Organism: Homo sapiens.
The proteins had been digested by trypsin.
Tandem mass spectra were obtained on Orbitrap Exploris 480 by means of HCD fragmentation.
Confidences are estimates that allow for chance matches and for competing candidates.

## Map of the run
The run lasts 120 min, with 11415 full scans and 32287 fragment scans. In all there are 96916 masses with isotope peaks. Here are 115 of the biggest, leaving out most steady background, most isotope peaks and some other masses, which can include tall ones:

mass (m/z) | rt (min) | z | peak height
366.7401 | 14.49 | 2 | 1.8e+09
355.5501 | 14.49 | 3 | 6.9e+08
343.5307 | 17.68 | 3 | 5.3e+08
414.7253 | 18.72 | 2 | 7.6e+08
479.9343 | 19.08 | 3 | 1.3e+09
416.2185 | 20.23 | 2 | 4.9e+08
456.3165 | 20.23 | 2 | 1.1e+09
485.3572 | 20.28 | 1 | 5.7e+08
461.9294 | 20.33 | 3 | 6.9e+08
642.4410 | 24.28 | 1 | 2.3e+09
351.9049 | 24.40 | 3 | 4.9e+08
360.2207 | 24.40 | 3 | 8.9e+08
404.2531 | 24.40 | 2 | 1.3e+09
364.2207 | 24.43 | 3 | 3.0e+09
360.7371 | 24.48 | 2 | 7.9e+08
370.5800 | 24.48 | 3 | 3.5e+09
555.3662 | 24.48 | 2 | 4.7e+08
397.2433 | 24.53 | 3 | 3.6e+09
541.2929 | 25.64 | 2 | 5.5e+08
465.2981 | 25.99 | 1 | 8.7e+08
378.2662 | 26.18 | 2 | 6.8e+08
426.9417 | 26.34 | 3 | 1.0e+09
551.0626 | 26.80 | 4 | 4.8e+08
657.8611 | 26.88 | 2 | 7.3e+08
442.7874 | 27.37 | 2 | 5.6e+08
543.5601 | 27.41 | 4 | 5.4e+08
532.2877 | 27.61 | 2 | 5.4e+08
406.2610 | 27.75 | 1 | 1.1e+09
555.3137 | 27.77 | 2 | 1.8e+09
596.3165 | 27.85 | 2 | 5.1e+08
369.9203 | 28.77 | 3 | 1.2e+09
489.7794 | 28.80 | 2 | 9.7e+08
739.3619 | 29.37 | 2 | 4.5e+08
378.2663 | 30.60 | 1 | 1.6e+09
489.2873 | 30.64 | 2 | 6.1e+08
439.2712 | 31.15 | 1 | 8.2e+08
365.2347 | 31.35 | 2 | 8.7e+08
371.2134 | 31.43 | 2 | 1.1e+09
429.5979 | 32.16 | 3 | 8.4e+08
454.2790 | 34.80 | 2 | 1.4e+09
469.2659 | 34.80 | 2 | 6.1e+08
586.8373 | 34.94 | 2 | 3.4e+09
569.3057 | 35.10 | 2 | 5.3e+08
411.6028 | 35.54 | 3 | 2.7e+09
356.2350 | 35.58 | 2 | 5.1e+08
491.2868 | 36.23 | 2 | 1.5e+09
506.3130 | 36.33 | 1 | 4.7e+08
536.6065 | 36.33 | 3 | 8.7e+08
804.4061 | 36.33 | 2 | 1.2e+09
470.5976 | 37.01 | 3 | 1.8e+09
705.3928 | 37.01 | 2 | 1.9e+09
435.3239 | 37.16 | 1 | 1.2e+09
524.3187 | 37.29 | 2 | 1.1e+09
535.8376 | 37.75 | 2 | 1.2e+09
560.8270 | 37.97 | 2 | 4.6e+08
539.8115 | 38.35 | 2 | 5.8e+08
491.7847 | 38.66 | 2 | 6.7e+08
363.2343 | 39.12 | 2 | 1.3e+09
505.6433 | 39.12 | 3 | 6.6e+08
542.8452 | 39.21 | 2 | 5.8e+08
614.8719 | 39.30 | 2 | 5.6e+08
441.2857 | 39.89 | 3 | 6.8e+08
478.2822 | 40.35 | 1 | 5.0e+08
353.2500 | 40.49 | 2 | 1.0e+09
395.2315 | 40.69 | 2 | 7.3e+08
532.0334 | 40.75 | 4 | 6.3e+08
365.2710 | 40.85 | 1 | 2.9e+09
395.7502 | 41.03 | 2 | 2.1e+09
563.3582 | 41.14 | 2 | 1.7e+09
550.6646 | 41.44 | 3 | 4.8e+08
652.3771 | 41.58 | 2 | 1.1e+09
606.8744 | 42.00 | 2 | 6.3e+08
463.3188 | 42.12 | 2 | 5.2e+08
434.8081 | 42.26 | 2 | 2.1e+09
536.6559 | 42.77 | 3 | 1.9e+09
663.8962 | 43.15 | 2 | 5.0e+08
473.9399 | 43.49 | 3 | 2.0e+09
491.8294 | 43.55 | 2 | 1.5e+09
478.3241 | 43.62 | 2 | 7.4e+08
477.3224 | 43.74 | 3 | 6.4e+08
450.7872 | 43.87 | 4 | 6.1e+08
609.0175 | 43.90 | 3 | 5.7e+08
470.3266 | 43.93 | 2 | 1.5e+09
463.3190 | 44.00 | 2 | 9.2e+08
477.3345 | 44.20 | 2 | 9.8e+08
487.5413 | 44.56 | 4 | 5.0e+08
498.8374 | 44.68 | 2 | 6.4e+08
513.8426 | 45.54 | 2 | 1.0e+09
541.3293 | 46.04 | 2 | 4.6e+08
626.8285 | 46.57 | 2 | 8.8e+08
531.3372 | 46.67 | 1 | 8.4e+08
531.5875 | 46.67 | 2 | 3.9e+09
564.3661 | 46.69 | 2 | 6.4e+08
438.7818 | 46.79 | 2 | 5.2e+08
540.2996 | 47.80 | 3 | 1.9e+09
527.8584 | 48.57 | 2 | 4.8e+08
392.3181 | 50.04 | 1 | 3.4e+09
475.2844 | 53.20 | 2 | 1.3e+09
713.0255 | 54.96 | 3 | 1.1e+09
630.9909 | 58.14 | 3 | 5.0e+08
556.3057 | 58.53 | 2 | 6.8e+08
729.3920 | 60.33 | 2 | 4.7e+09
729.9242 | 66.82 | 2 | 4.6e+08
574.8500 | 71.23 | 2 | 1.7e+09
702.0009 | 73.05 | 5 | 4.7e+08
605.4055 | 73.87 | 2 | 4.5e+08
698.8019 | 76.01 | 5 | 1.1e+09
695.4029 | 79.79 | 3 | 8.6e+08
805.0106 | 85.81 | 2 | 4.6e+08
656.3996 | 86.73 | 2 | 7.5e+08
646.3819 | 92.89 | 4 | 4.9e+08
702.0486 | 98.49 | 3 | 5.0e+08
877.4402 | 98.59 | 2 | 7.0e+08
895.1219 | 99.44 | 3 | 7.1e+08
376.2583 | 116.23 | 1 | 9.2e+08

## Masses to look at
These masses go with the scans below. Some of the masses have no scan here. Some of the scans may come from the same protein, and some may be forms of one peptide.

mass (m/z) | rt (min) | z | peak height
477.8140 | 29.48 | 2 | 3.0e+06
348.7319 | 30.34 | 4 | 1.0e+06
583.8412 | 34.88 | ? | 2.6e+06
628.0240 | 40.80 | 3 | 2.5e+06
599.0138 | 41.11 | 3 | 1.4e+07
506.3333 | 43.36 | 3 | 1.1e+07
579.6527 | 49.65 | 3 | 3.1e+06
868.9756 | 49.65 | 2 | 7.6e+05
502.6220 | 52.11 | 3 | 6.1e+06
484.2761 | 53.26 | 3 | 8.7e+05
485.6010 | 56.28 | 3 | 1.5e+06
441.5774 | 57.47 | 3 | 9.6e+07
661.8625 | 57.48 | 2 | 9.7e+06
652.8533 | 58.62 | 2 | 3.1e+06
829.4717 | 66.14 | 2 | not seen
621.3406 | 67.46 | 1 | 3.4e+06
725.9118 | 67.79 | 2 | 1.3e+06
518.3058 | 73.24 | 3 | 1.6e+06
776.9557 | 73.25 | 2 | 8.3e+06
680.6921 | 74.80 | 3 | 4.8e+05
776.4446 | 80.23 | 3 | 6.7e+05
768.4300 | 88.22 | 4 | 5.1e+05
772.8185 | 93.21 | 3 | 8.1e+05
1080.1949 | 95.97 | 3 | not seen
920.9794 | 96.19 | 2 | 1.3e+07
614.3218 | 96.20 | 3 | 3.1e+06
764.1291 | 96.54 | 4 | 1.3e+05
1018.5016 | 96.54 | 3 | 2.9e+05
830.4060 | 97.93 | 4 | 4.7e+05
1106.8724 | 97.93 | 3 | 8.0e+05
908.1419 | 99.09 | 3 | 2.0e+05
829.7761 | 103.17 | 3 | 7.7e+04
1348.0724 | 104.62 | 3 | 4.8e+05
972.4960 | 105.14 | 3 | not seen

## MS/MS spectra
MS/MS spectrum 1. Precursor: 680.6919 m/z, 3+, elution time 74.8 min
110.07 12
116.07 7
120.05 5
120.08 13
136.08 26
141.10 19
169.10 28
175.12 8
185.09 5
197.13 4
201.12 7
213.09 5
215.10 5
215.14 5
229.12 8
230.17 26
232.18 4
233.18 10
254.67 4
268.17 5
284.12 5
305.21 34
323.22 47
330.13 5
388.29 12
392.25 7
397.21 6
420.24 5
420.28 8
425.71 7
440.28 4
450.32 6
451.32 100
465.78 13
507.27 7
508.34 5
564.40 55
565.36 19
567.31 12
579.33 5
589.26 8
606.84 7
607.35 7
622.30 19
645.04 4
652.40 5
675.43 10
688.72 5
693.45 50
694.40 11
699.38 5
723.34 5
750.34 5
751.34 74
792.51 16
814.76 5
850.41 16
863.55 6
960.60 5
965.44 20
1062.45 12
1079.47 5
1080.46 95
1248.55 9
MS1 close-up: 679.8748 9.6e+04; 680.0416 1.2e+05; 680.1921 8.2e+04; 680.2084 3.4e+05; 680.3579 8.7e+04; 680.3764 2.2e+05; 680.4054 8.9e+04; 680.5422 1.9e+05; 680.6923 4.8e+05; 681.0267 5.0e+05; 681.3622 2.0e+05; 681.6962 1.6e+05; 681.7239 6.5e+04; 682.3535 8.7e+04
Ranked matches: {"(tmtpro)-SDDEVDDPAVELK(tmtpro)": "high, 99%"}
Source protein: Collagen alpha-3(VI) chain (COL6A3, P12111)
Peak identities: 451.32 (y1); 1080.46 (b7); 751.34 (b4); 564.40 (y2); 693.45 (y3); 305.21 (cleaved tag); 169.10 (internal-PA); 965.44 (b6); 622.30 (b3); 141.10 (internal-PA-CO); 850.41 (b5); 792.51 (y4); 1062.45 (b7-H2O); 675.43 (y3-H2O); 1248.55 (b9); 229.12 (internal-EV); 507.27 (b2); 201.12 (internal-EV-CO); 392.25 (b1); 397.21 (internal-PAVE); 863.55 (y5); 960.60 (y6); 723.34 (a4); 268.17 (internal-PAV); 330.13 (internal-VDD); 185.09 (internal-DP-CO); 284.12 (internal-DPA); 213.09 (internal-DP); 215.10 (internal-VD)

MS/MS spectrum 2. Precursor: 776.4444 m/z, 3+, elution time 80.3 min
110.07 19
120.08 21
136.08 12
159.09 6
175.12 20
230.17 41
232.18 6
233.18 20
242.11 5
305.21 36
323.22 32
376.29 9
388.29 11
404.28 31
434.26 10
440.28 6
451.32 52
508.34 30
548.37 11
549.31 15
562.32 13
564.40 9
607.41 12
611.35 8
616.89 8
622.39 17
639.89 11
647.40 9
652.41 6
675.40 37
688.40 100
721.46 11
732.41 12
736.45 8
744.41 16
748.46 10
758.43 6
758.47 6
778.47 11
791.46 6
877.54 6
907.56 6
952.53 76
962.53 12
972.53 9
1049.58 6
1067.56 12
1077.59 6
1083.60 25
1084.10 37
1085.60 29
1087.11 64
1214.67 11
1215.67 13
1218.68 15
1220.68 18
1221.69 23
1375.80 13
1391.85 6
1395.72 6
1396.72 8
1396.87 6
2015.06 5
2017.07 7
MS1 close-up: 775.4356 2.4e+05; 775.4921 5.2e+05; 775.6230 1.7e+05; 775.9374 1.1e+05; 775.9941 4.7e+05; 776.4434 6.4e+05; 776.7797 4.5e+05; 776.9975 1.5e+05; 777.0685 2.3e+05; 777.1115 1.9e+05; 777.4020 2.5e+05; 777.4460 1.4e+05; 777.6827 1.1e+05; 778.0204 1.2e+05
Ranked matches: {"(tmtpro)-VFAVGVRNIDSEEVGK(tmtpro)": "high, 99%"}
Source protein: Collagen alpha-3(VI) chain (COL6A3, P12111)
Peak identities: 688.40 (b10++); 952.53 (y6); 451.32 (y1); 305.21 (cleaved tag); 404.28 (b1); 508.34 (y2); 120.08 (imm. F); 622.39 (b3); 1375.80 (b10); 962.53 (y15++); 607.41 (y3); 1067.56 (y7); 721.46 (b4); 778.47 (b5); 376.29 (a1); 736.45 (y4); 877.54 (b6)

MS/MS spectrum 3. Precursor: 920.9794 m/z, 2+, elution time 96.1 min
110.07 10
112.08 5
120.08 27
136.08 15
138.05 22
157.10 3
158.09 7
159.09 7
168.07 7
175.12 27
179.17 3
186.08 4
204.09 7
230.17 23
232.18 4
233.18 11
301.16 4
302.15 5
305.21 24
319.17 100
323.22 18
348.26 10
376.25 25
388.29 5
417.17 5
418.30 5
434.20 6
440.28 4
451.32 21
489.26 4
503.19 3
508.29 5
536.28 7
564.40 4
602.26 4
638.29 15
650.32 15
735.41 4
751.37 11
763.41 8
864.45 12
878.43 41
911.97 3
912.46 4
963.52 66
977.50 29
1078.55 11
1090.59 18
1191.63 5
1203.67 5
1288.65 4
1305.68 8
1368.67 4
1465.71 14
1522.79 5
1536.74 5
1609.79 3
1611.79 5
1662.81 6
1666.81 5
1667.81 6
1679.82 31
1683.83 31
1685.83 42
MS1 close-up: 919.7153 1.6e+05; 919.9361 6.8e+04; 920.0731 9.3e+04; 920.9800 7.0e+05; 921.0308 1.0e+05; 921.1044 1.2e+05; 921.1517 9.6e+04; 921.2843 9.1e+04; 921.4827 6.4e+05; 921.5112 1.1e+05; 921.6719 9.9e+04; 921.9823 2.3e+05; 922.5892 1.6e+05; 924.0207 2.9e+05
Ranked matches: {"(tmtpro)-AC(cam)NLDVILGFDGSR": "high, 99%"}
Source protein: Collagen alpha-3(VI) chain (COL6A3, P12111)
Peak identities: 319.17 (y3); 963.52 (y9); 878.43 (b5); 977.50 (b6); 175.12 (y1); 120.08 (imm. F); 376.25 (b1); 305.21 (cleaved tag); 1090.59 (b7); 650.32 (b3); 638.29 (y6); 1465.71 (y13); 864.45 (y8); 751.37 (y7); 1078.55 (y10); 348.26 (a1); 763.41 (b4); 1305.68 (y12); 536.28 (b2); 158.09 (y1-NH3); 434.20 (y4); 302.15 (y3-NH3); 1191.63 (y11); 1203.67 (b8); 508.29 (a2); 1522.79 (b11); 417.17 (y4-NH3); 301.16 (y3-H2O); 735.41 (a4); 912.46 (parent-NH3++); 1288.65 (y12-NH3); 503.19 (internal-C(cam)NLD); 911.97 (parent-H2O++)

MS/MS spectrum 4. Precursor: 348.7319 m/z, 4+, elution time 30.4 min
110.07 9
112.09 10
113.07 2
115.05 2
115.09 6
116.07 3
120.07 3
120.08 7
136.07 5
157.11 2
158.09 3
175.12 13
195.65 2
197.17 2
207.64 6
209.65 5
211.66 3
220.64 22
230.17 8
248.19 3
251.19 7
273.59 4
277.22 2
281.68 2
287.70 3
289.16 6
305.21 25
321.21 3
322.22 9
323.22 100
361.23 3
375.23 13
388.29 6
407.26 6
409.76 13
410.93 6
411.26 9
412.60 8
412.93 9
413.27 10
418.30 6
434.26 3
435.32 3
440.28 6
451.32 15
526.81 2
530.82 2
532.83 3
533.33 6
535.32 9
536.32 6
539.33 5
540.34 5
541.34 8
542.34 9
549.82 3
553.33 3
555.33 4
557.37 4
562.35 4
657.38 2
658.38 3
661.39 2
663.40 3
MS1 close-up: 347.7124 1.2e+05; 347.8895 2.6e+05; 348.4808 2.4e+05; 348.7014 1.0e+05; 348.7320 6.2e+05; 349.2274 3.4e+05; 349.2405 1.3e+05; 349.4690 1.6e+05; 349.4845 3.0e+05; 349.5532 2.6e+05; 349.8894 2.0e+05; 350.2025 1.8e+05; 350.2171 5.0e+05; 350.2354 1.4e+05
Ranked matches: {"(tmtpro)-LRPK(tmtpro)GGR": "fairly high, 90%"}
Source protein: Collagen alpha-3(VI) chain (COL6A3, P12111)
Peak identities: 305.21 (cleaved tag); 175.12 (y1); 409.76 (y5++); 112.09 (imm. R-NH3); 289.16 (y3); 418.30 (b1); 557.37 (b2-NH3); 361.23 (y4++); 287.70 (b2++); 158.09 (y1-NH3); 157.11 (y1-H2O)

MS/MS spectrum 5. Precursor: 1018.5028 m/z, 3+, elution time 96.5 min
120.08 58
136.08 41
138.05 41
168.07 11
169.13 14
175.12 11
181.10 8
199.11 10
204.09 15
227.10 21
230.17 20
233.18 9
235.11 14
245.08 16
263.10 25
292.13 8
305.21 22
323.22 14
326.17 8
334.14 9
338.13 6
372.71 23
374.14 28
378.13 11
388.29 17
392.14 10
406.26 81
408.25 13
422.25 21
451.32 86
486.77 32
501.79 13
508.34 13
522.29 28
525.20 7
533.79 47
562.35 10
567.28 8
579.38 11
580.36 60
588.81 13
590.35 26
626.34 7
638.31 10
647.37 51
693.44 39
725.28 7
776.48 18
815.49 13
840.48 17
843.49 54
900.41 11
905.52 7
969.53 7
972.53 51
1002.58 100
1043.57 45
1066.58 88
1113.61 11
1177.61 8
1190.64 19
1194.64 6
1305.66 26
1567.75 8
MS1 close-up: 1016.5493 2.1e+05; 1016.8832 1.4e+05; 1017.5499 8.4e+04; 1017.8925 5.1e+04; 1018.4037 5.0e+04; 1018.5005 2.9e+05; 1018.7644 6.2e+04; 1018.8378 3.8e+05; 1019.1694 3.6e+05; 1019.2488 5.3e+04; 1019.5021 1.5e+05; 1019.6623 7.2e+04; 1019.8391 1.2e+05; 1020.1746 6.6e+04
Ranked matches: {"(tmtpro)-TPSGPVEAFDFDEYQPEM(ox)LEK(tmtpro)": "high, 99%"}
Source protein: Collagen alpha-3(VI) chain (COL6A3, P12111)
Peak identities: 1002.58 (y6-CH4SO); 1066.58 (y6); 451.32 (y1); 406.26 (b1); 580.36 (y2); 120.08 (imm. F); 843.49 (b6); 972.53 (b7); 647.37 (b4); 533.79 (y6++); 1043.57 (b8); 136.08 (imm. Y); 693.44 (y3); 374.14 (internal-PEM(ox)); 590.35 (b3); 1305.66 (b10); 263.10 (internal-FD); 305.21 (cleaved tag); 227.10 (internal-PE); 1190.64 (b9); 776.48 (y4-CH4SO); 840.48 (y4); 245.08 (internal-DE); 235.11 (internal-FD-CO); 588.81 (y7-H2O++); 501.79 (y6-CH4SO++); 815.49 (a6); 378.13 (internal-DFD); 392.14 (internal-FDE); 199.11 (internal-PE-CO); 562.35 (a3); 334.14 (internal-AFD); 326.17 (internal-PVE); 1177.61 (y7-NH3); 292.13 (internal-YQ); 1567.75 (b12); 567.28 (internal-PSGPVE); 969.53 (y5); 905.52 (y5-CH4SO); 525.20 (internal-FDFD); 1194.64 (y7)

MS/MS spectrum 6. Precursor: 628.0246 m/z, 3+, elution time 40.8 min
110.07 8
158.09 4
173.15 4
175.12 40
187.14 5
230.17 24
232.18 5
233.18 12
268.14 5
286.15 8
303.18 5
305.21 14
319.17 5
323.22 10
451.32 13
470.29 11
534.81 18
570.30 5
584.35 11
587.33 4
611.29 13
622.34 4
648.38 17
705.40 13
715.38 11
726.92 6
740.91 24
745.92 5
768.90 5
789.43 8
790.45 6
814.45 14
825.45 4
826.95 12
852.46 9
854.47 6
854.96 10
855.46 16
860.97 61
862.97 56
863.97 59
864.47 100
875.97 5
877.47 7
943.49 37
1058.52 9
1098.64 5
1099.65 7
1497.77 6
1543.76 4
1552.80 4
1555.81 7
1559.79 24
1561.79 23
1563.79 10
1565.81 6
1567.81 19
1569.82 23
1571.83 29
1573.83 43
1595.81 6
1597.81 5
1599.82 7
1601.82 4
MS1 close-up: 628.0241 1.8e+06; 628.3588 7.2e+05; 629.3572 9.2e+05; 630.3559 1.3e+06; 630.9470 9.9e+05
Ranked matches: {"(tmtpro)-SK(tmtpro)DEVQNAVQR": "high, 99%"}
Source protein: Collagen alpha-3(VI) chain (COL6A3, P12111)
Peak identities: 175.12 (y1); 943.49 (y8); 740.91 (b8++); 534.81 (b4++); 648.38 (b6++); 305.21 (cleaved tag); 814.45 (y7); 705.40 (b7++); 584.35 (b5++); 715.38 (y6); 470.29 (b3++); 1058.52 (y9); 286.15 (y2-NH3); 790.45 (b9++); 745.92 (y10++); 303.18 (y2); 570.30 (y5-NH3); 158.09 (y1-NH3); 587.33 (y5)

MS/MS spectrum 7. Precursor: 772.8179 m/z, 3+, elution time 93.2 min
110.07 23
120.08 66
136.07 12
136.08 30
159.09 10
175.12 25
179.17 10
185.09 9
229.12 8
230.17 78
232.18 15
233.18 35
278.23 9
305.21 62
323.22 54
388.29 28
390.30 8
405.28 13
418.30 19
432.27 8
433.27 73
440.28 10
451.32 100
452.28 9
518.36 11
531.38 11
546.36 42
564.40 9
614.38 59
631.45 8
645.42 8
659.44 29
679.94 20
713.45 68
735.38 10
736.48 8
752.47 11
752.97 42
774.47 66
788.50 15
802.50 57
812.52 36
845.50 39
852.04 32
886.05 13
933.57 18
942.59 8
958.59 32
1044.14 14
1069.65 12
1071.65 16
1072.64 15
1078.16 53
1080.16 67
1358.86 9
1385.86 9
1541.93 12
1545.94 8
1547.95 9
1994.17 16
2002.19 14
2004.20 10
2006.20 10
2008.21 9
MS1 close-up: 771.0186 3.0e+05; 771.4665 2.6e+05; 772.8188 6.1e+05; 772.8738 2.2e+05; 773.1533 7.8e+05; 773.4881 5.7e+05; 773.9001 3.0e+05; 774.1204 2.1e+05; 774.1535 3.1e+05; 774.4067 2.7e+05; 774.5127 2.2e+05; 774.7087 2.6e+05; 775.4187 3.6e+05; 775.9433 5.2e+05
Ranked matches: {"(tmtpro)-QIIDAINK(tmtpro)VVYK(tmtpro)": "high, 99%"}
Source protein: Collagen alpha-3(VI) chain (COL6A3, P12111)
Peak identities: 451.32 (y1); 433.27 (b1); 713.45 (y3); 774.47 (b4); 305.21 (cleaved tag); 614.38 (y2); 802.50 (b9++); 752.97 (b8++); 546.36 (b2); 845.50 (b5); 812.52 (y4); 958.59 (b6); 852.04 (b10++); 136.08 (imm. Y); 659.44 (b3); 679.94 (y6++); 933.57 (b11++); 1072.64 (b7); 405.28 (a1); 886.05 (y10++); 518.36 (a2); 1358.86 (y6); 229.12 (internal-ID); 631.45 (a3); 942.59 (y11++); 736.48 (y7++)

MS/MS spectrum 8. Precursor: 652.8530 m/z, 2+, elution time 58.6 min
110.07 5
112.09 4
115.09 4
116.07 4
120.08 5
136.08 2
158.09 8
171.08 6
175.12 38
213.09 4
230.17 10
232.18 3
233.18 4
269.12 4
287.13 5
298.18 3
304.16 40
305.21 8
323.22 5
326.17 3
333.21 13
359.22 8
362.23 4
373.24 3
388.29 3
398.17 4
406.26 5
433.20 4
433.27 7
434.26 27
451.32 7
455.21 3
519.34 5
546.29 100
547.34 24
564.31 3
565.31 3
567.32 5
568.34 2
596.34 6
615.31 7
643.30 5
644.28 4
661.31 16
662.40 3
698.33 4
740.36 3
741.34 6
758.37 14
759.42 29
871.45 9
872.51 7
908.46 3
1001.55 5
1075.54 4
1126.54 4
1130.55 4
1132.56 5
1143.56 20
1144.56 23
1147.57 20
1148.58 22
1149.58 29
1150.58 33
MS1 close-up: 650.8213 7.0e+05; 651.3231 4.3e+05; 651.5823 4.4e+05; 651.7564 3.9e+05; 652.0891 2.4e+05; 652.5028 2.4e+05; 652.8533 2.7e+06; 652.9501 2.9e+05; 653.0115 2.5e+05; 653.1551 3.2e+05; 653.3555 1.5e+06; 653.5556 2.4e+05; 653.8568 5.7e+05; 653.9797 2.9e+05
Ranked matches: {"(tmtpro)-ELPN(deam)IEER": "high, 99%"}
Source protein: Collagen alpha-3(VI) chain (COL6A3, P12111)
Peak identities: 546.29 (y4); 304.16 (y2); 175.12 (y1); 759.42 (b4); 434.26 (b1); 547.34 (b2); 661.31 (y5); 758.37 (y6); 871.45 (y7); 305.21 (cleaved tag); 158.09 (y1-NH3); 872.51 (b5); 741.34 (y6-NH3); 1001.55 (b6); 406.26 (a1); 643.30 (y5-H2O); 287.13 (y2-NH3); 519.34 (a2); 644.28 (y5-NH3); 213.09 (internal-PN(deam)); 112.09 (imm. R-NH3); 433.20 (y3); 326.17 (internal-LPN(deam)); 455.21 (internal-PN(deam)IE); 740.36 (y6-H2O)

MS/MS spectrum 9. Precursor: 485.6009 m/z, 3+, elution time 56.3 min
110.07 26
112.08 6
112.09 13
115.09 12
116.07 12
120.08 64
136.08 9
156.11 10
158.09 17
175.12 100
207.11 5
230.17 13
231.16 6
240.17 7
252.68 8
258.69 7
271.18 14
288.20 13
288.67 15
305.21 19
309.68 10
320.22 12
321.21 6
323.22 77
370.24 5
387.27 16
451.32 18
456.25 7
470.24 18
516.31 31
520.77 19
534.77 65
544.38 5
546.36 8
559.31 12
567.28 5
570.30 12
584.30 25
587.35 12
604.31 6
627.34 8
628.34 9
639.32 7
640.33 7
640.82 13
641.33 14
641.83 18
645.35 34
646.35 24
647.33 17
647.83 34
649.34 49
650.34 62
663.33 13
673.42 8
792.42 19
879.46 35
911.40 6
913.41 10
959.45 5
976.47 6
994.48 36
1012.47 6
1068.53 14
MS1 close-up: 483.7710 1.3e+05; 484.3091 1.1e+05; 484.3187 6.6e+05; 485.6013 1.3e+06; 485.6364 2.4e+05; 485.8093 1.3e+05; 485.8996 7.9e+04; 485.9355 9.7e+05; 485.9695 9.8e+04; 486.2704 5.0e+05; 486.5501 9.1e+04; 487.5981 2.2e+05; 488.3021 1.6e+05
Ranked matches: {"(tmtpro)-RDSFQ(deam)EVLR": "high, 99%"}
Source protein: Collagen alpha-3(VI) chain (COL6A3, P12111)
Peak identities: 175.12 (y1); 534.77 (b6++); 120.08 (imm. F); 994.48 (y8); 879.46 (y7); 645.35 (y5); 516.31 (y4); 584.30 (b7++); 646.35 (b3-NH3); 792.42 (y6); 305.21 (cleaved tag); 470.24 (b5++); 158.09 (y1-NH3); 387.27 (y3); 288.67 (b2++); 271.18 (y2-NH3); 1068.53 (b6); 288.20 (y2); 112.09 (imm. R-NH3); 559.31 (b2-NH3); 627.34 (y5-H2O); 976.47 (y8-H2O); 231.16 (b1++); 370.24 (y3-NH3)

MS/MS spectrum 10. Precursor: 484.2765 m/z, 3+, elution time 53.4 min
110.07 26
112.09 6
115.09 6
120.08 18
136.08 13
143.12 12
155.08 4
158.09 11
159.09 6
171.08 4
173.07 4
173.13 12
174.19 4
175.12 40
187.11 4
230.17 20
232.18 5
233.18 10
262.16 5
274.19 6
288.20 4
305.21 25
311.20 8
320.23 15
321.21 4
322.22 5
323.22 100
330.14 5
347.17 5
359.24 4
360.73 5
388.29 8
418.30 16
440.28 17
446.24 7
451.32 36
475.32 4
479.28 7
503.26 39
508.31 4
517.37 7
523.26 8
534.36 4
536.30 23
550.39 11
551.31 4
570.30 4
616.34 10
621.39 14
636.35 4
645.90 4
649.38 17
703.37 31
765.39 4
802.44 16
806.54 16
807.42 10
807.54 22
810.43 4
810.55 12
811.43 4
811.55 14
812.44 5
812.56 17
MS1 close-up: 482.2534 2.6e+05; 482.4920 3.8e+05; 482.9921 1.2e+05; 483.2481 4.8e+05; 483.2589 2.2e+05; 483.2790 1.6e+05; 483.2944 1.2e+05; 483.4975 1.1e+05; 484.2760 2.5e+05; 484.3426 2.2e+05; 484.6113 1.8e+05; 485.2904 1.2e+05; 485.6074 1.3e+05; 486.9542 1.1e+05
Ranked matches: {"(tmtpro)-SSGIVSLGVGDR": "high, 99%"}
Source protein: Collagen alpha-3(VI) chain (COL6A3, P12111)
Peak identities: 175.12 (y1); 503.26 (y5); 703.37 (y7); 305.21 (cleaved tag); 536.30 (b3); 649.38 (b4); 802.44 (y8); 621.39 (a4); 158.09 (y1-NH3); 616.34 (y6); 446.24 (y4); 479.28 (b2); 112.09 (imm. R-NH3); 330.14 (y3-NH3); 347.17 (y3); 508.31 (a3)

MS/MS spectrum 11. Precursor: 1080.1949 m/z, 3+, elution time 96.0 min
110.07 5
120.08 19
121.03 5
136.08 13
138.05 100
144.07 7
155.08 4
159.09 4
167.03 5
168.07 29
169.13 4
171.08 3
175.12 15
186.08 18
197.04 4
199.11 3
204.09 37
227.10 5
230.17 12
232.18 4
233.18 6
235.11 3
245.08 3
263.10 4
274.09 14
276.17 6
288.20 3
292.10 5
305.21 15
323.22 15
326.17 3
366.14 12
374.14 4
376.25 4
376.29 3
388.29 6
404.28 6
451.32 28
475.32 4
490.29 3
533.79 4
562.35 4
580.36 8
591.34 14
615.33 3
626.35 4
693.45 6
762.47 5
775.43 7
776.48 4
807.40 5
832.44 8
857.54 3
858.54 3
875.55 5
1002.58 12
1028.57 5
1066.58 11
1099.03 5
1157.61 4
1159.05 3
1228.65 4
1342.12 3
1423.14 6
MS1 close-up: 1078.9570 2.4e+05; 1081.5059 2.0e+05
Relative to scan 5, this peptide measures about 185.08 Da heavier. The peaks in common include scan 5's y1, y2, y3, y6 and y6++. Shifted by that mass: that scan's b1 to 591.34 (b3 here), b3 to 775.43 (b5 here), b4 to 832.44 (b6 here), b6 to 1028.57 (b8 here), b7 to 1157.61 (b9 here).
Ranked matches: {"(tmtpro)-ANTPSGPVEAFDFDEYQPEM(ox)LEK(tmtpro)": "medium, 80%", "(tmtpro)-ANTPSGPVEAFDFDEYQP(ox)EMLEK(tmtpro)": "very low, 15%"}
Source protein: Collagen alpha-3(VI) chain (COL6A3, P12111)
Peak identities for the first candidate: 451.32 (y1); 120.08 (imm. F); 305.21 (cleaved tag); 591.34 (b3); 136.08 (imm. Y); 1002.58 (y6-CH4SO); 1066.58 (y6); 832.44 (b6); 580.36 (y2); 775.43 (b5); 693.45 (y3); 1028.57 (b8); 376.25 (b1); 533.79 (y6++); 1228.65 (b10); 1157.61 (b9); 562.35 (y2-H2O); 776.48 (y4-CH4SO); 374.14 (internal-PEM(ox)); 326.17 (internal-PVE); 490.29 (b2)

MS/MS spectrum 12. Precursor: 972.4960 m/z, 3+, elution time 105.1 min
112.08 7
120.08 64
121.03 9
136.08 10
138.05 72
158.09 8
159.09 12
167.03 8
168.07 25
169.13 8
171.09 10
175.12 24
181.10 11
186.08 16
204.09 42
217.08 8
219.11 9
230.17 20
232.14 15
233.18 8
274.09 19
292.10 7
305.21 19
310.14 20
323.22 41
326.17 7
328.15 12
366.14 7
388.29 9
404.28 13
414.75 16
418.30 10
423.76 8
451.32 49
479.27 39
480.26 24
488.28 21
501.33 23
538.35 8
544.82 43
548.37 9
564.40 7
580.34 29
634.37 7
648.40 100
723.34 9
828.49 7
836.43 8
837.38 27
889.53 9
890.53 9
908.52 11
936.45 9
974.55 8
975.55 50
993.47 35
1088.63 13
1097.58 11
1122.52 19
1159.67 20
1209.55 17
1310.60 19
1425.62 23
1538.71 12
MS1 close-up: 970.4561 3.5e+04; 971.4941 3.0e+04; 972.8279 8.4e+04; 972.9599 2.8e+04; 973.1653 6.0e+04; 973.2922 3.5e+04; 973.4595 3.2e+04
Ranked matches: {"(tmtpro)-PVFPTELAFALDTSEGVNQDTFGR": "high, 99%"}
Source protein: Collagen alpha-3(VI) chain (COL6A3, P12111)
Peak identities: 648.40 (b3); 120.08 (imm. F); 975.55 (b6); 993.47 (y9); 837.38 (y7); 480.26 (y4); 175.12 (y1); 1425.62 (y13); 501.33 (b2); 1159.67 (b8); 310.14 (internal-PTE-H2O); 1310.60 (y12); 305.21 (cleaved tag); 1122.52 (y10); 1209.55 (y11); 232.14 (y2); 1088.63 (b7); 328.15 (internal-PTE); 1538.71 (y14); 723.34 (y6); 936.45 (y8); 219.11 (internal-AF); 217.08 (internal-DT); 158.09 (y1-NH3); 828.49 (b5-H2O)

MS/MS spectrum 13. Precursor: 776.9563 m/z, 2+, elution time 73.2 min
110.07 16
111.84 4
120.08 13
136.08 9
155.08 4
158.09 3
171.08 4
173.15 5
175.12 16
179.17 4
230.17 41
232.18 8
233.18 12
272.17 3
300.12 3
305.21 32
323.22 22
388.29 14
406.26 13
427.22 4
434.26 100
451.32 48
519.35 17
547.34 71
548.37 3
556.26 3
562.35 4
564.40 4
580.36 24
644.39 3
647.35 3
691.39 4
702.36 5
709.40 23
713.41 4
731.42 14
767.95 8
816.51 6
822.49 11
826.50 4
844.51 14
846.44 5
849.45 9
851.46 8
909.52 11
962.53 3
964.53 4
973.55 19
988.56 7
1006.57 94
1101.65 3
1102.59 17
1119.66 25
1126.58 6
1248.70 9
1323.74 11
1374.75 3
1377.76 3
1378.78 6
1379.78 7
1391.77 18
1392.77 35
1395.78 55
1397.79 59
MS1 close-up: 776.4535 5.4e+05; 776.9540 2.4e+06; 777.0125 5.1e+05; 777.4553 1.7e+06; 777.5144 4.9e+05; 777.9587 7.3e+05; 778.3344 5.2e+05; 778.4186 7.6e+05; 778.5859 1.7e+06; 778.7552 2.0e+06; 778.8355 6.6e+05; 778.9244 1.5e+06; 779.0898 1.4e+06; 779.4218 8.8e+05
Ranked matches: {"(tmtpro)-ELPSLEQ(deam)K(tmtpro)": "high, 99%"}
Source protein: Collagen alpha-3(VI) chain (COL6A3, P12111)
Peak identities: 434.26 (b1); 1006.57 (y6); 547.34 (b2); 451.32 (y1); 305.21 (cleaved tag); 1119.66 (y7); 580.36 (y2); 709.40 (y3); 973.55 (b6); 1102.59 (b7); 519.35 (a2); 844.51 (b5); 731.42 (b4); 406.26 (a1); 909.52 (y5); 822.49 (y4); 767.95 (parent-H2O++); 988.56 (y6-H2O); 816.51 (a5); 562.35 (y2-H2O); 427.22 (internal-PSLE); 826.50 (b5-H2O); 713.41 (b4-H2O); 691.39 (y3-H2O); 644.39 (b3); 556.26 (internal-PSLEQ(deam)); 1101.65 (y7-H2O)

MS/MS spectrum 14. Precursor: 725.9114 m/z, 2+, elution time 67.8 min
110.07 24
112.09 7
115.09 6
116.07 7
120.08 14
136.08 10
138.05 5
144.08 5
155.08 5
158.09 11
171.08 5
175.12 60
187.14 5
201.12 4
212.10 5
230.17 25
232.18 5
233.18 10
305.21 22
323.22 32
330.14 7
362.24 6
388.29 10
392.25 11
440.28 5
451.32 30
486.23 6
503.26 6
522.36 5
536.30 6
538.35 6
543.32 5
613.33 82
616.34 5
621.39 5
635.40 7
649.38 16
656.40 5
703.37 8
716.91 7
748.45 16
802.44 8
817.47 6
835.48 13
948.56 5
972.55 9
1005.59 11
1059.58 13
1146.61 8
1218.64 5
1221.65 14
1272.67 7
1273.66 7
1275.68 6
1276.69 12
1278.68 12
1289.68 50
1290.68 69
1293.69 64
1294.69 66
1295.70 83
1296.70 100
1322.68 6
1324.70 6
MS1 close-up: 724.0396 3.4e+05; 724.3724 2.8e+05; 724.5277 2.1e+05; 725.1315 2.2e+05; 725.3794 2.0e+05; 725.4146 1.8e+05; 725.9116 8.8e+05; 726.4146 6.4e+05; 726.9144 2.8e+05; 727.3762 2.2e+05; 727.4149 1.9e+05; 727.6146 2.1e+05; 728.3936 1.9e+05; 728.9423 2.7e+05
Same neutral mass as scan 10, in a different charge state, but 14 min later. The peaks in common include scan 10's b3, b4, y1, y5, y6, y7 and y8.
Ranked matches: {"(tmtpro)-SSGIVSLGVGDR": "high, 99%"}
Source protein: Collagen alpha-3(VI) chain (COL6A3, P12111)
Peak identities: 175.12 (y1); 305.21 (cleaved tag); 748.45 (b5); 649.38 (b4); 1059.58 (y11); 835.48 (b6); 392.25 (b1); 1005.59 (b8); 158.09 (y1-NH3); 972.55 (y10); 802.44 (y8); 703.37 (y7); 330.14 (y3-NH3); 112.09 (imm. R-NH3); 716.91 (parent-H2O++); 817.47 (b6-H2O); 486.23 (y5-NH3); 536.30 (b3); 503.26 (y5); 948.56 (b7); 616.34 (y6); 621.39 (a4)

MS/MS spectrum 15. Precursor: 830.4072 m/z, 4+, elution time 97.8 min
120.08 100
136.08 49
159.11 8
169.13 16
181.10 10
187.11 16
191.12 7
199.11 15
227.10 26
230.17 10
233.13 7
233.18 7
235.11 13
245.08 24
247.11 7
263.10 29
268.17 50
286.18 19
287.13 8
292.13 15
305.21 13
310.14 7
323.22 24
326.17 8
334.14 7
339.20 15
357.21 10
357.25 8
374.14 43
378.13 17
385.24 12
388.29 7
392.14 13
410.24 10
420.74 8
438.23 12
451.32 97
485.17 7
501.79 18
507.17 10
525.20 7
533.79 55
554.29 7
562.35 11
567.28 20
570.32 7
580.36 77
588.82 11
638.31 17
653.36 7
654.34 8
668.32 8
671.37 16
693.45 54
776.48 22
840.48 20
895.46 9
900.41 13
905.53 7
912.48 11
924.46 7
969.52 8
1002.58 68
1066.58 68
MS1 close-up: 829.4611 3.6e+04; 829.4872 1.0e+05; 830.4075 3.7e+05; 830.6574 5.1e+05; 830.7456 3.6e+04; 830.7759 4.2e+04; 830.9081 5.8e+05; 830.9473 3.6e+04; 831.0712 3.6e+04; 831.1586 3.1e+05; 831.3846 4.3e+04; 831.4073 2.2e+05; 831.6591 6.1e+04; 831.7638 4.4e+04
Relative to scan 5, this peptide measures about 265.11 Da heavier. Shared peaks include that scan's y1, y2, y3, y4, y5, y6 and y6++. Moved by the same mass: that scan's b1 to 671.37 (b7 here), b4 to 912.48 (b10 here).
Ranked matches: {"VSVVANTPSGPVEAFDFDEYQPEM(ox)LEK(tmtpro)": "fairly high, 90%"}
Source protein: Collagen alpha-3(VI) chain (COL6A3, P12111)
Peak identities: 120.08 (imm. F); 451.32 (y1); 580.36 (y2); 1002.58 (y6-CH4SO); 1066.58 (y6); 533.79 (y6++); 693.45 (y3); 268.17 (b3-H2O); 136.08 (imm. Y); 374.14 (internal-PEM(ox)); 263.10 (internal-FD); 227.10 (internal-PE); 245.08 (internal-DE); 776.48 (y4-CH4SO); 567.28 (internal-PSGPVE); 840.48 (y4); 286.18 (b3); 501.79 (y6-CH4SO++); 378.13 (internal-DFD); 671.37 (b7); 187.11 (b2); 199.11 (internal-TP); 292.13 (internal-YQ); 235.11 (internal-FD-CO); 392.14 (internal-FDE); 305.21 (cleaved tag); 438.23 (internal-PSGPV); 385.24 (b4); 562.35 (y2-H2O); 588.82 (y7-H2O++); 912.48 (b10); 507.17 (internal-DFDE); 181.10 (internal-TP-H2O); 357.21 (internal-SVVA); 895.46 (b10-NH3); 654.34 (b7-NH3); 287.13 (internal-ANT); 159.11 (a2); 357.25 (a4); 326.17 (internal-PVE); 420.74 (y4++); 969.52 (y5); 905.53 (y5-CH4SO); 334.14 (internal-AFD); 653.36 (b7-H2O); 570.32 (b6); 525.20 (internal-FDFD)

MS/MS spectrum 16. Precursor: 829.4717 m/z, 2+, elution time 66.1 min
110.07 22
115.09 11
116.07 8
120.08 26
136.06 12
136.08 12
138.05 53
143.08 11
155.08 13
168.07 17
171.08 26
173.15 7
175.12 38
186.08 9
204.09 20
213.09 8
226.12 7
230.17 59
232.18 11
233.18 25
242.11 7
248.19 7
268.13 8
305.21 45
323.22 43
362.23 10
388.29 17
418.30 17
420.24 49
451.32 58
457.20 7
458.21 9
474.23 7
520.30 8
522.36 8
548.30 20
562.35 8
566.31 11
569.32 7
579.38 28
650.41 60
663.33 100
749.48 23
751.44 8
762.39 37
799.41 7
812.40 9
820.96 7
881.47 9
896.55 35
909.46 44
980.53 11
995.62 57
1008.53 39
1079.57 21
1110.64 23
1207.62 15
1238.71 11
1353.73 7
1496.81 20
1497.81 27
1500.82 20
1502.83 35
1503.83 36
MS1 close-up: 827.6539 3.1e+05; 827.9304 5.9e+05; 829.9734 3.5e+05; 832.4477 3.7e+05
Ranked matches: {"(tmtpro)-DQN(deam)VFVAQK(tmtpro)": "high, 99%"}
Source protein: Collagen alpha-3(VI) chain (COL6A3, P12111)
Peak identities: 663.33 (b3); 650.41 (y3); 451.32 (y1); 995.62 (y6); 420.24 (b1); 305.21 (cleaved tag); 909.46 (b5); 1008.53 (b6); 762.39 (b4); 896.55 (y5); 579.38 (y2); 120.08 (imm. F); 1110.64 (y7); 749.48 (y4); 1079.57 (b7); 548.30 (b2); 1207.62 (b8); 980.53 (a6); 1238.71 (y8); 881.47 (a5); 562.35 (y2-NH3); 520.30 (a2); 820.96 (parent-NH3++)

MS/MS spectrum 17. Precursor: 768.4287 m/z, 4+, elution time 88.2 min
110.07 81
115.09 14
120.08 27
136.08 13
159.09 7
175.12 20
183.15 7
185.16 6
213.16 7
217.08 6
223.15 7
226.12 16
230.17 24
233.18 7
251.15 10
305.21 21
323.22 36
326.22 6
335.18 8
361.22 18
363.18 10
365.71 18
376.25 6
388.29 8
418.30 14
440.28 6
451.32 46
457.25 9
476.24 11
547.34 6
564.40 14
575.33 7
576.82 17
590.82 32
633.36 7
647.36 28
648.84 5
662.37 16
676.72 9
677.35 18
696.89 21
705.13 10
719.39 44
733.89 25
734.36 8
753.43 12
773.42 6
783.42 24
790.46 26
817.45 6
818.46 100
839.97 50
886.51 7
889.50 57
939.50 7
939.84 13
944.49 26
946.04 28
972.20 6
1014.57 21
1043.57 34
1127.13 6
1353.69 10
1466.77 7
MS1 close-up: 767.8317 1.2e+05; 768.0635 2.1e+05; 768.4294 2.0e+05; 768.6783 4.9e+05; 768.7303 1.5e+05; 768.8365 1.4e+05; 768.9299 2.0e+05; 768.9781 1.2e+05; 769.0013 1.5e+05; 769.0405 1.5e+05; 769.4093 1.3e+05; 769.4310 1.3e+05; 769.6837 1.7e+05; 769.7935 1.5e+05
Ranked matches: {"(tmtpro)-IEDGVPQHLVLVLGGK(tmtpro)SQ(deam)DDVSR": "fairly high, 90%"}
Source protein: Collagen alpha-3(VI) chain (COL6A3, P12111)
Peak identities: 818.46 (b5); 110.07 (imm. H); 889.50 (y14++); 839.97 (y13++); 719.39 (b4); 1043.57 (b7); 590.82 (b8++); 647.36 (b9++); 946.04 (y15++); 790.46 (a5); 733.89 (y11++); 783.42 (y12++); 305.21 (cleaved tag); 696.89 (b10++); 1014.57 (y16++); 175.12 (y1); 361.22 (y3); 677.35 (y10++); 662.37 (b3); 226.12 (internal-PQ); 418.30 (b1); 753.43 (b11++); 476.24 (y4); 251.15 (internal-HL); 363.18 (internal-PQH); 1353.69 (y10); 676.72 (y16+++); 213.16 (internal-LV); 223.15 (internal-HL-CO); 1466.77 (y11); 575.33 (internal-PQHLV); 1127.13 (y18++); 547.34 (b2); 217.08 (internal-SQ(deam)); 185.16 (internal-LV-CO); 648.84 (y9++)

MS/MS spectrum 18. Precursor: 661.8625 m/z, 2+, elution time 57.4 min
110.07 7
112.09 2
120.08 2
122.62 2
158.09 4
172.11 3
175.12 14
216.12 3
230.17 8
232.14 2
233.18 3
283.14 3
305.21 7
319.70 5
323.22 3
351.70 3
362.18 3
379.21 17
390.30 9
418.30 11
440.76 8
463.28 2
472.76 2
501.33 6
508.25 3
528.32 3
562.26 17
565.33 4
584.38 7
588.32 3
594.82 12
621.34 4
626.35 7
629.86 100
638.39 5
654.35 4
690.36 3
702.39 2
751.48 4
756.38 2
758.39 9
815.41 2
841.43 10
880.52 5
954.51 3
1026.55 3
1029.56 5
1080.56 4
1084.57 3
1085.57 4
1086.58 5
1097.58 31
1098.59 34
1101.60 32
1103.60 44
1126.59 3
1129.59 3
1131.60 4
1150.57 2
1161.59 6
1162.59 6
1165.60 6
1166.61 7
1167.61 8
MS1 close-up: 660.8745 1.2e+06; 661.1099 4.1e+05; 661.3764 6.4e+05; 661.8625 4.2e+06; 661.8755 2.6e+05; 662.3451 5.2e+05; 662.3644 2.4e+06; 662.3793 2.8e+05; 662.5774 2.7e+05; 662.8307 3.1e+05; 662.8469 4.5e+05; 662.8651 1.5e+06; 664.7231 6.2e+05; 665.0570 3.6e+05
Ranked matches: {"(tmtpro)-LM(ox)HLEFGR": "high, 99%"}
Source protein: Collagen alpha-3(VI) chain (COL6A3, P12111)
Peak identities: 629.86 (parent-CH4SO++); 379.21 (y3); 175.12 (y1); 418.30 (b1); 841.43 (y7-CH4SO); 390.30 (a1); 758.39 (y6); 110.07 (imm. H); 305.21 (cleaved tag); 501.33 (b2-CH4SO); 880.52 (b5-CH4SO); 638.39 (b3-CH4SO); 158.09 (y1-NH3); 565.33 (b2); 751.48 (b4-CH4SO); 508.25 (y4); 362.18 (y3-NH3); 232.14 (y2); 702.39 (b3); 112.09 (imm. R-NH3); 120.08 (imm. F); 472.76 (b5++)

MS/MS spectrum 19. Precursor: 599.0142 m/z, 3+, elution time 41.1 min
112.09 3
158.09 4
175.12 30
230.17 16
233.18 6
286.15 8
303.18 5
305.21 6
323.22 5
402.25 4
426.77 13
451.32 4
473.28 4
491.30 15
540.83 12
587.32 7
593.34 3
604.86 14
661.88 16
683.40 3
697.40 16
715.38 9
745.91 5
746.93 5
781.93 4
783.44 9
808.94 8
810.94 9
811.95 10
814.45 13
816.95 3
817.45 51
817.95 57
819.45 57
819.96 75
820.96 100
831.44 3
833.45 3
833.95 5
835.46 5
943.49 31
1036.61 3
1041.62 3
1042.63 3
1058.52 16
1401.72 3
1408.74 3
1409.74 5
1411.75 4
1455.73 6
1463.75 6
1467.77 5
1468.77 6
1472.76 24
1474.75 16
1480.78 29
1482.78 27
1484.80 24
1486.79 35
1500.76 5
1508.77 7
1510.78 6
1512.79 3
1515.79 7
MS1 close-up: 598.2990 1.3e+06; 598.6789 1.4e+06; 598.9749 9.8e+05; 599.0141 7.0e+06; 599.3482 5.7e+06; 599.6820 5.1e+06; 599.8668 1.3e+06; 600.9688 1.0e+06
Compared with scan 6, this peptide measures about 87.03 Da lighter. Shared peaks include that scan's y1, y2, y5, y6, y7, y8 and y9. Shifted by that mass, divided by the ion's charge: scan 6's b3++ to 426.77 (b2++ here), b4++ to 491.30 (b3++ here), b5++ to 540.83 (b4++ here), b6++ to 604.86 (b5++ here), b7++ to 661.88 (b6++ here).
Ranked matches: {"(tmtpro)-K(tmtpro)DEVQNAVQR": "high, 99%"}
Source protein: Collagen alpha-3(VI) chain (COL6A3, P12111)
Peak identities: 943.49 (y8); 175.12 (y1); 697.40 (b7++); 661.88 (b6++); 1058.52 (y9); 491.30 (b3++); 604.86 (b5++); 814.45 (y7); 426.77 (b2++); 540.83 (b4++); 715.38 (y6); 286.15 (y2-NH3); 587.32 (y5); 305.21 (cleaved tag); 746.93 (b8++); 303.18 (y2); 473.28 (y4); 158.09 (y1-NH3); 402.25 (y3); 112.09 (imm. R-NH3); 593.34 (parent-NH3+++)

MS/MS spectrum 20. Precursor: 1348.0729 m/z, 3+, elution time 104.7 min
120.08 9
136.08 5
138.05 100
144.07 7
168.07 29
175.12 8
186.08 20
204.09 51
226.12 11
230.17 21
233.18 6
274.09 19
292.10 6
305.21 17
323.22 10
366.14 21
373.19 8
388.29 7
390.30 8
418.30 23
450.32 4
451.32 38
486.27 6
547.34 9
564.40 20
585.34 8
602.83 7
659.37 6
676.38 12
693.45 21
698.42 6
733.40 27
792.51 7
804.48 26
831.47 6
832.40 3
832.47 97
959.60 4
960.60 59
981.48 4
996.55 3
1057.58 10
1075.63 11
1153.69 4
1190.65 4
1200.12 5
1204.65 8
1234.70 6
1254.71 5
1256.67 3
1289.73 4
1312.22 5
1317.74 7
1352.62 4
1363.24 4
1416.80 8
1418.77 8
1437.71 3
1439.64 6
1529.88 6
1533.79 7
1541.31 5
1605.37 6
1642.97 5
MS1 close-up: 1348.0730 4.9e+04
Ranked matches: {"(tmtpro)-IEEGVPQFLVLISSGK(tmtpro)SDDEVDDPAVELK(tmtpro) isolated at M+1": "high, 99%"}
Source protein: Collagen alpha-3(VI) chain (COL6A3, P12111)
Peak identities: 832.47 (b5); 960.60 (y6); 451.32 (y1); 733.40 (b4); 804.48 (a5); 418.30 (b1); 693.45 (y3); 564.40 (y2); 305.21 (cleaved tag); 676.38 (b3); 226.12 (internal-PQ); 1075.63 (y7); 1057.58 (b7); 547.34 (b2); 120.08 (imm. F); 390.30 (a1); 1204.65 (b8); 585.34 (internal-PQFLV); 373.19 (internal-PQF); 1416.80 (b10); 1418.77 (y10); 1533.79 (y11); 792.51 (y4); 1317.74 (b9); 698.42 (internal-PQFLVL); 486.27 (internal-PQFL); 1529.88 (b11); 1605.37 (y24++); 1541.31 (b23++); 1312.22 (b19++); 1200.12 (y17++); 1642.97 (b12); 1254.71 (b18++); 1190.65 (y8); 1289.73 (y9); 1153.69 (b16++); 1256.67 (y18++)

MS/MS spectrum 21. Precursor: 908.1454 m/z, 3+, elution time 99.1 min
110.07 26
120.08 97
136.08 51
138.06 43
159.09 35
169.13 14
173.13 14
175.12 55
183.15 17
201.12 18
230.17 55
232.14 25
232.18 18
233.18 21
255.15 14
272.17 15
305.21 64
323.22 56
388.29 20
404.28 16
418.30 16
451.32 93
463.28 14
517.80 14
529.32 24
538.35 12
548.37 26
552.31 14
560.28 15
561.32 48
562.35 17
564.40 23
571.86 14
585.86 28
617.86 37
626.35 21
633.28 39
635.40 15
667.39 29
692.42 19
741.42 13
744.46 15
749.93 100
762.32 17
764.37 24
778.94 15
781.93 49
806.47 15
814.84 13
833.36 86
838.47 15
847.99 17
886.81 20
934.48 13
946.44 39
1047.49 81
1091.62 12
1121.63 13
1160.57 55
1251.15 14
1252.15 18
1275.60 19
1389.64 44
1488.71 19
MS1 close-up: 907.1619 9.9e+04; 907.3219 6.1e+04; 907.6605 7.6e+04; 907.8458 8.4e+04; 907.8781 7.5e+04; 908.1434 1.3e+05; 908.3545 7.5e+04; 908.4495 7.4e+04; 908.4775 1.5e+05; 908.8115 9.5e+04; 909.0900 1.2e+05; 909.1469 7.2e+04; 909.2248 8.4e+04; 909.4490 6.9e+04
Ranked matches: {"(tmtpro)-M(ox)RDVVLSIVNDLTIAESNC(cam)PR": "high, 99%"}
Source protein: Collagen alpha-3(VI) chain (COL6A3, P12111)
Peak identities: 833.36 (y7); 1047.49 (y9); 305.21 (cleaved tag); 1160.57 (y10); 175.12 (y1); 781.93 (b11++); 561.32 (b7++); 1389.64 (y12); 633.28 (y5); 946.44 (y8); 617.86 (b8++); 667.39 (b9++); 886.81 (parent-CH4SO+++); 1488.71 (y13); 1275.60 (y11); 762.32 (y6); 838.47 (b12++); 272.17 (y2); 517.80 (b6++); 255.15 (y2-NH3); 552.31 (b7-H2O++); 1121.63 (b7)

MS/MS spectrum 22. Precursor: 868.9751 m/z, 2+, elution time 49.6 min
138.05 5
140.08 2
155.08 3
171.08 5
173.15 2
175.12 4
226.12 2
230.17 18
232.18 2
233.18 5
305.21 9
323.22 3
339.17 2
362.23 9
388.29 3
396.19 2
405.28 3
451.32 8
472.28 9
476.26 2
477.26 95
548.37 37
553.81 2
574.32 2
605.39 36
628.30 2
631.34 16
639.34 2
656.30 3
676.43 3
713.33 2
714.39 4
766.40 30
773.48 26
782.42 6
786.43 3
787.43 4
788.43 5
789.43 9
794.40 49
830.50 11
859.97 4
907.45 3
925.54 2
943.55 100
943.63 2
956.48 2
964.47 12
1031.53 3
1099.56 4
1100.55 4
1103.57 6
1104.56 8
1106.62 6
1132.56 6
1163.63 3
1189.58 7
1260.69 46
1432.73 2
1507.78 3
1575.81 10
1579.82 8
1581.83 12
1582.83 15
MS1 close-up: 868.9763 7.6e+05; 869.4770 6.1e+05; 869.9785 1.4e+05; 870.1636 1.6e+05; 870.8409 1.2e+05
Ranked matches: {"(tmtpro)-GDPGYP(ox)GPAGPK(tmtpro)": "fairly high, 90%"}
Source protein: Collagen alpha-3(VI) chain (COL6A3, P12111)
Peak identities: 943.55 (y7); 477.26 (b2); 794.40 (b5); 1260.69 (y10); 548.37 (y2); 605.39 (y3); 766.40 (a5); 773.48 (y5); 631.34 (b4); 964.47 (b7); 830.50 (y6); 305.21 (cleaved tag); 362.23 (b1); 472.28 (y7++); 1104.56 (a9); 451.32 (y1); 1189.58 (b10); 1132.56 (b9); 1106.62 (y8); 171.08 (internal-P(ox)G); 859.97 (parent-H2O++); 676.43 (y4); 155.08 (internal-PG); 1163.63 (y9); 907.45 (b6); 396.19 (internal-P(ox)GPAG); 553.81 (y8++); 574.32 (b3); 339.17 (internal-P(ox)GPA); 226.12 (internal-GPA)

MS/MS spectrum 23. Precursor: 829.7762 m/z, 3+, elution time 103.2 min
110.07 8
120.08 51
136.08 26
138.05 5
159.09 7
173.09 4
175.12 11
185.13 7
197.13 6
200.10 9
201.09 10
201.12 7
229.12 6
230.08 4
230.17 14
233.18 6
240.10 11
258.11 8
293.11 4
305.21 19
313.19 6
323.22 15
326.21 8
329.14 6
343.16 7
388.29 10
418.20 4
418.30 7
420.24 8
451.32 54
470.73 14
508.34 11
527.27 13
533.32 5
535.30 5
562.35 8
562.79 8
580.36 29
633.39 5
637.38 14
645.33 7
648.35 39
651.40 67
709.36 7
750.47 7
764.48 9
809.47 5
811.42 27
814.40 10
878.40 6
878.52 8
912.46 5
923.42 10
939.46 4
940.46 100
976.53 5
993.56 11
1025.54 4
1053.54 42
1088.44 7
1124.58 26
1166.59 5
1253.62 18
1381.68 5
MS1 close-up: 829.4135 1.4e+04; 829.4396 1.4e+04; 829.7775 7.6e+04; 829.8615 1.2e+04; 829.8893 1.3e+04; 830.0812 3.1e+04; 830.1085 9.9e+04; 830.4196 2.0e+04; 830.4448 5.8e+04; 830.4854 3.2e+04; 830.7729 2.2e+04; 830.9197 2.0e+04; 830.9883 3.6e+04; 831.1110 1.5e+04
Ranked matches: {"(tmtpro)-DLDYELAEQLDNIAEK(tmtpro)": "high, 99%"}
Source protein: Collagen alpha-3(VI) chain (COL6A3, P12111)
Peak identities: 940.46 (b5); 651.40 (y3); 451.32 (y1); 1053.54 (b6); 648.35 (b3); 580.36 (y2); 811.42 (b4); 136.08 (imm. Y); 1124.58 (b7); 305.21 (cleaved tag); 1253.62 (b8); 993.56 (y6); 240.10 (internal-EQ-H2O); 201.09 (internal-AE); 764.48 (y4); 878.52 (y5); 420.24 (b1); 562.35 (y2-H2O); 258.11 (internal-EQ); 343.16 (internal-LDN); 185.13 (internal-LA); 201.12 (internal-LD-CO); 329.14 (internal-AEQ); 229.12 (internal-LD); 533.32 (b2); 633.39 (y3-H2O); 912.46 (a5); 1381.68 (b9); 976.53 (y6-NH3); 173.09 (internal-AE-CO); 293.11 (internal-YE); 1025.54 (y15-H2O++); 230.08 (internal-DN)

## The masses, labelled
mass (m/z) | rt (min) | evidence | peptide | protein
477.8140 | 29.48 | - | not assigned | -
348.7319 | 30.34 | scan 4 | (tmtpro)-LRPK(tmtpro)GGR | COL6A3
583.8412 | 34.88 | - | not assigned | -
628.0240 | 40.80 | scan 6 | (tmtpro)-SK(tmtpro)DEVQNAVQR | COL6A3
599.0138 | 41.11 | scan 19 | (tmtpro)-K(tmtpro)DEVQNAVQR | COL6A3
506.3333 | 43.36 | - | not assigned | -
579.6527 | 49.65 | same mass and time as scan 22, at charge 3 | (tmtpro)-GDPGYP(ox)GPAGPK(tmtpro) | COL6A3
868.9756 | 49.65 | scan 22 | (tmtpro)-GDPGYP(ox)GPAGPK(tmtpro) | COL6A3
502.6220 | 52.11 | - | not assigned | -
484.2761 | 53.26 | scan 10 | (tmtpro)-SSGIVSLGVGDR | COL6A3
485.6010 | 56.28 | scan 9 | (tmtpro)-RDSFQ(deam)EVLR | COL6A3
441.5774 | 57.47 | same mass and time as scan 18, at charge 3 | (tmtpro)-LM(ox)HLEFGR | COL6A3
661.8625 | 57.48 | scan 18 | (tmtpro)-LM(ox)HLEFGR | COL6A3
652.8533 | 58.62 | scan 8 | (tmtpro)-ELPN(deam)IEER | COL6A3
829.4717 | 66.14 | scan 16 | (tmtpro)-DQN(deam)VFVAQK(tmtpro) | COL6A3
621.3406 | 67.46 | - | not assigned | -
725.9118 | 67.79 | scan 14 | (tmtpro)-SSGIVSLGVGDR | COL6A3
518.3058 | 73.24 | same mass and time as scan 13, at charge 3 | (tmtpro)-ELPSLEQ(deam)K(tmtpro) | COL6A3
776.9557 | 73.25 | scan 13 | (tmtpro)-ELPSLEQ(deam)K(tmtpro) | COL6A3
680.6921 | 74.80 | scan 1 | (tmtpro)-SDDEVDDPAVELK(tmtpro) | COL6A3
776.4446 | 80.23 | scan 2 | (tmtpro)-VFAVGVRNIDSEEVGK(tmtpro) | COL6A3
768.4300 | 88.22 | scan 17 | (tmtpro)-IEDGVPQHLVLVLGGK(tmtpro)SQ(deam)DDVSR | COL6A3
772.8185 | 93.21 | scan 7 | (tmtpro)-QIIDAINK(tmtpro)VVYK(tmtpro) | COL6A3
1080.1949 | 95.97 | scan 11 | (tmtpro)-ANTPSGPVEAFDFDEYQPEM(ox)LEK(tmtpro) (site uncertain) | COL6A3
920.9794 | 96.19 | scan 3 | (tmtpro)-AC(cam)NLDVILGFDGSR | COL6A3
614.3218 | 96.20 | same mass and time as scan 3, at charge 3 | (tmtpro)-AC(cam)NLDVILGFDGSR | COL6A3
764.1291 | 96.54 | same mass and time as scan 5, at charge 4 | (tmtpro)-TPSGPVEAFDFDEYQPEM(ox)LEK(tmtpro) | COL6A3
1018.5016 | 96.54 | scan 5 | (tmtpro)-TPSGPVEAFDFDEYQPEM(ox)LEK(tmtpro) | COL6A3
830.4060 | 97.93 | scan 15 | VSVVANTPSGPVEAFDFDEYQPEM(ox)LEK(tmtpro) | COL6A3
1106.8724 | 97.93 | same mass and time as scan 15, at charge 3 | VSVVANTPSGPVEAFDFDEYQPEM(ox)LEK(tmtpro) | COL6A3
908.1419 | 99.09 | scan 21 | (tmtpro)-M(ox)RDVVLSIVNDLTIAESNC(cam)PR | COL6A3
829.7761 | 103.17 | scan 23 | (tmtpro)-DLDYELAEQLDNIAEK(tmtpro) | COL6A3
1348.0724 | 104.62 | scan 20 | (tmtpro)-IEEGVPQFLVLISSGK(tmtpro)SDDEVDDPAVELK(tmtpro) isolated at M+1 | COL6A3
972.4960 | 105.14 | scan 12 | (tmtpro)-PVFPTELAFALDTSEGVNQDTFGR | COL6A3

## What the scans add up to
- Scans 1, 2, 3, 4, 5, 6, 7, 8, 9, 10, 11, 12, 13, 14, 15, 16, 17, 18, 19, 20, 21, 22 and 23: 22 peptides of Collagen alpha-3(VI) chain (COL6A3, P12111). These scans cover residues 1291-1308, 1332-1360, 1396-1403, 1536-1558, 1565-1576, 1601-1608, 1652-1660, 1701-1712, 1773-1788, 1834-1856, 1887-1913, 1991-1998, 2012-2027, 2356-2367 and 2397-2441 of its 3177 residues.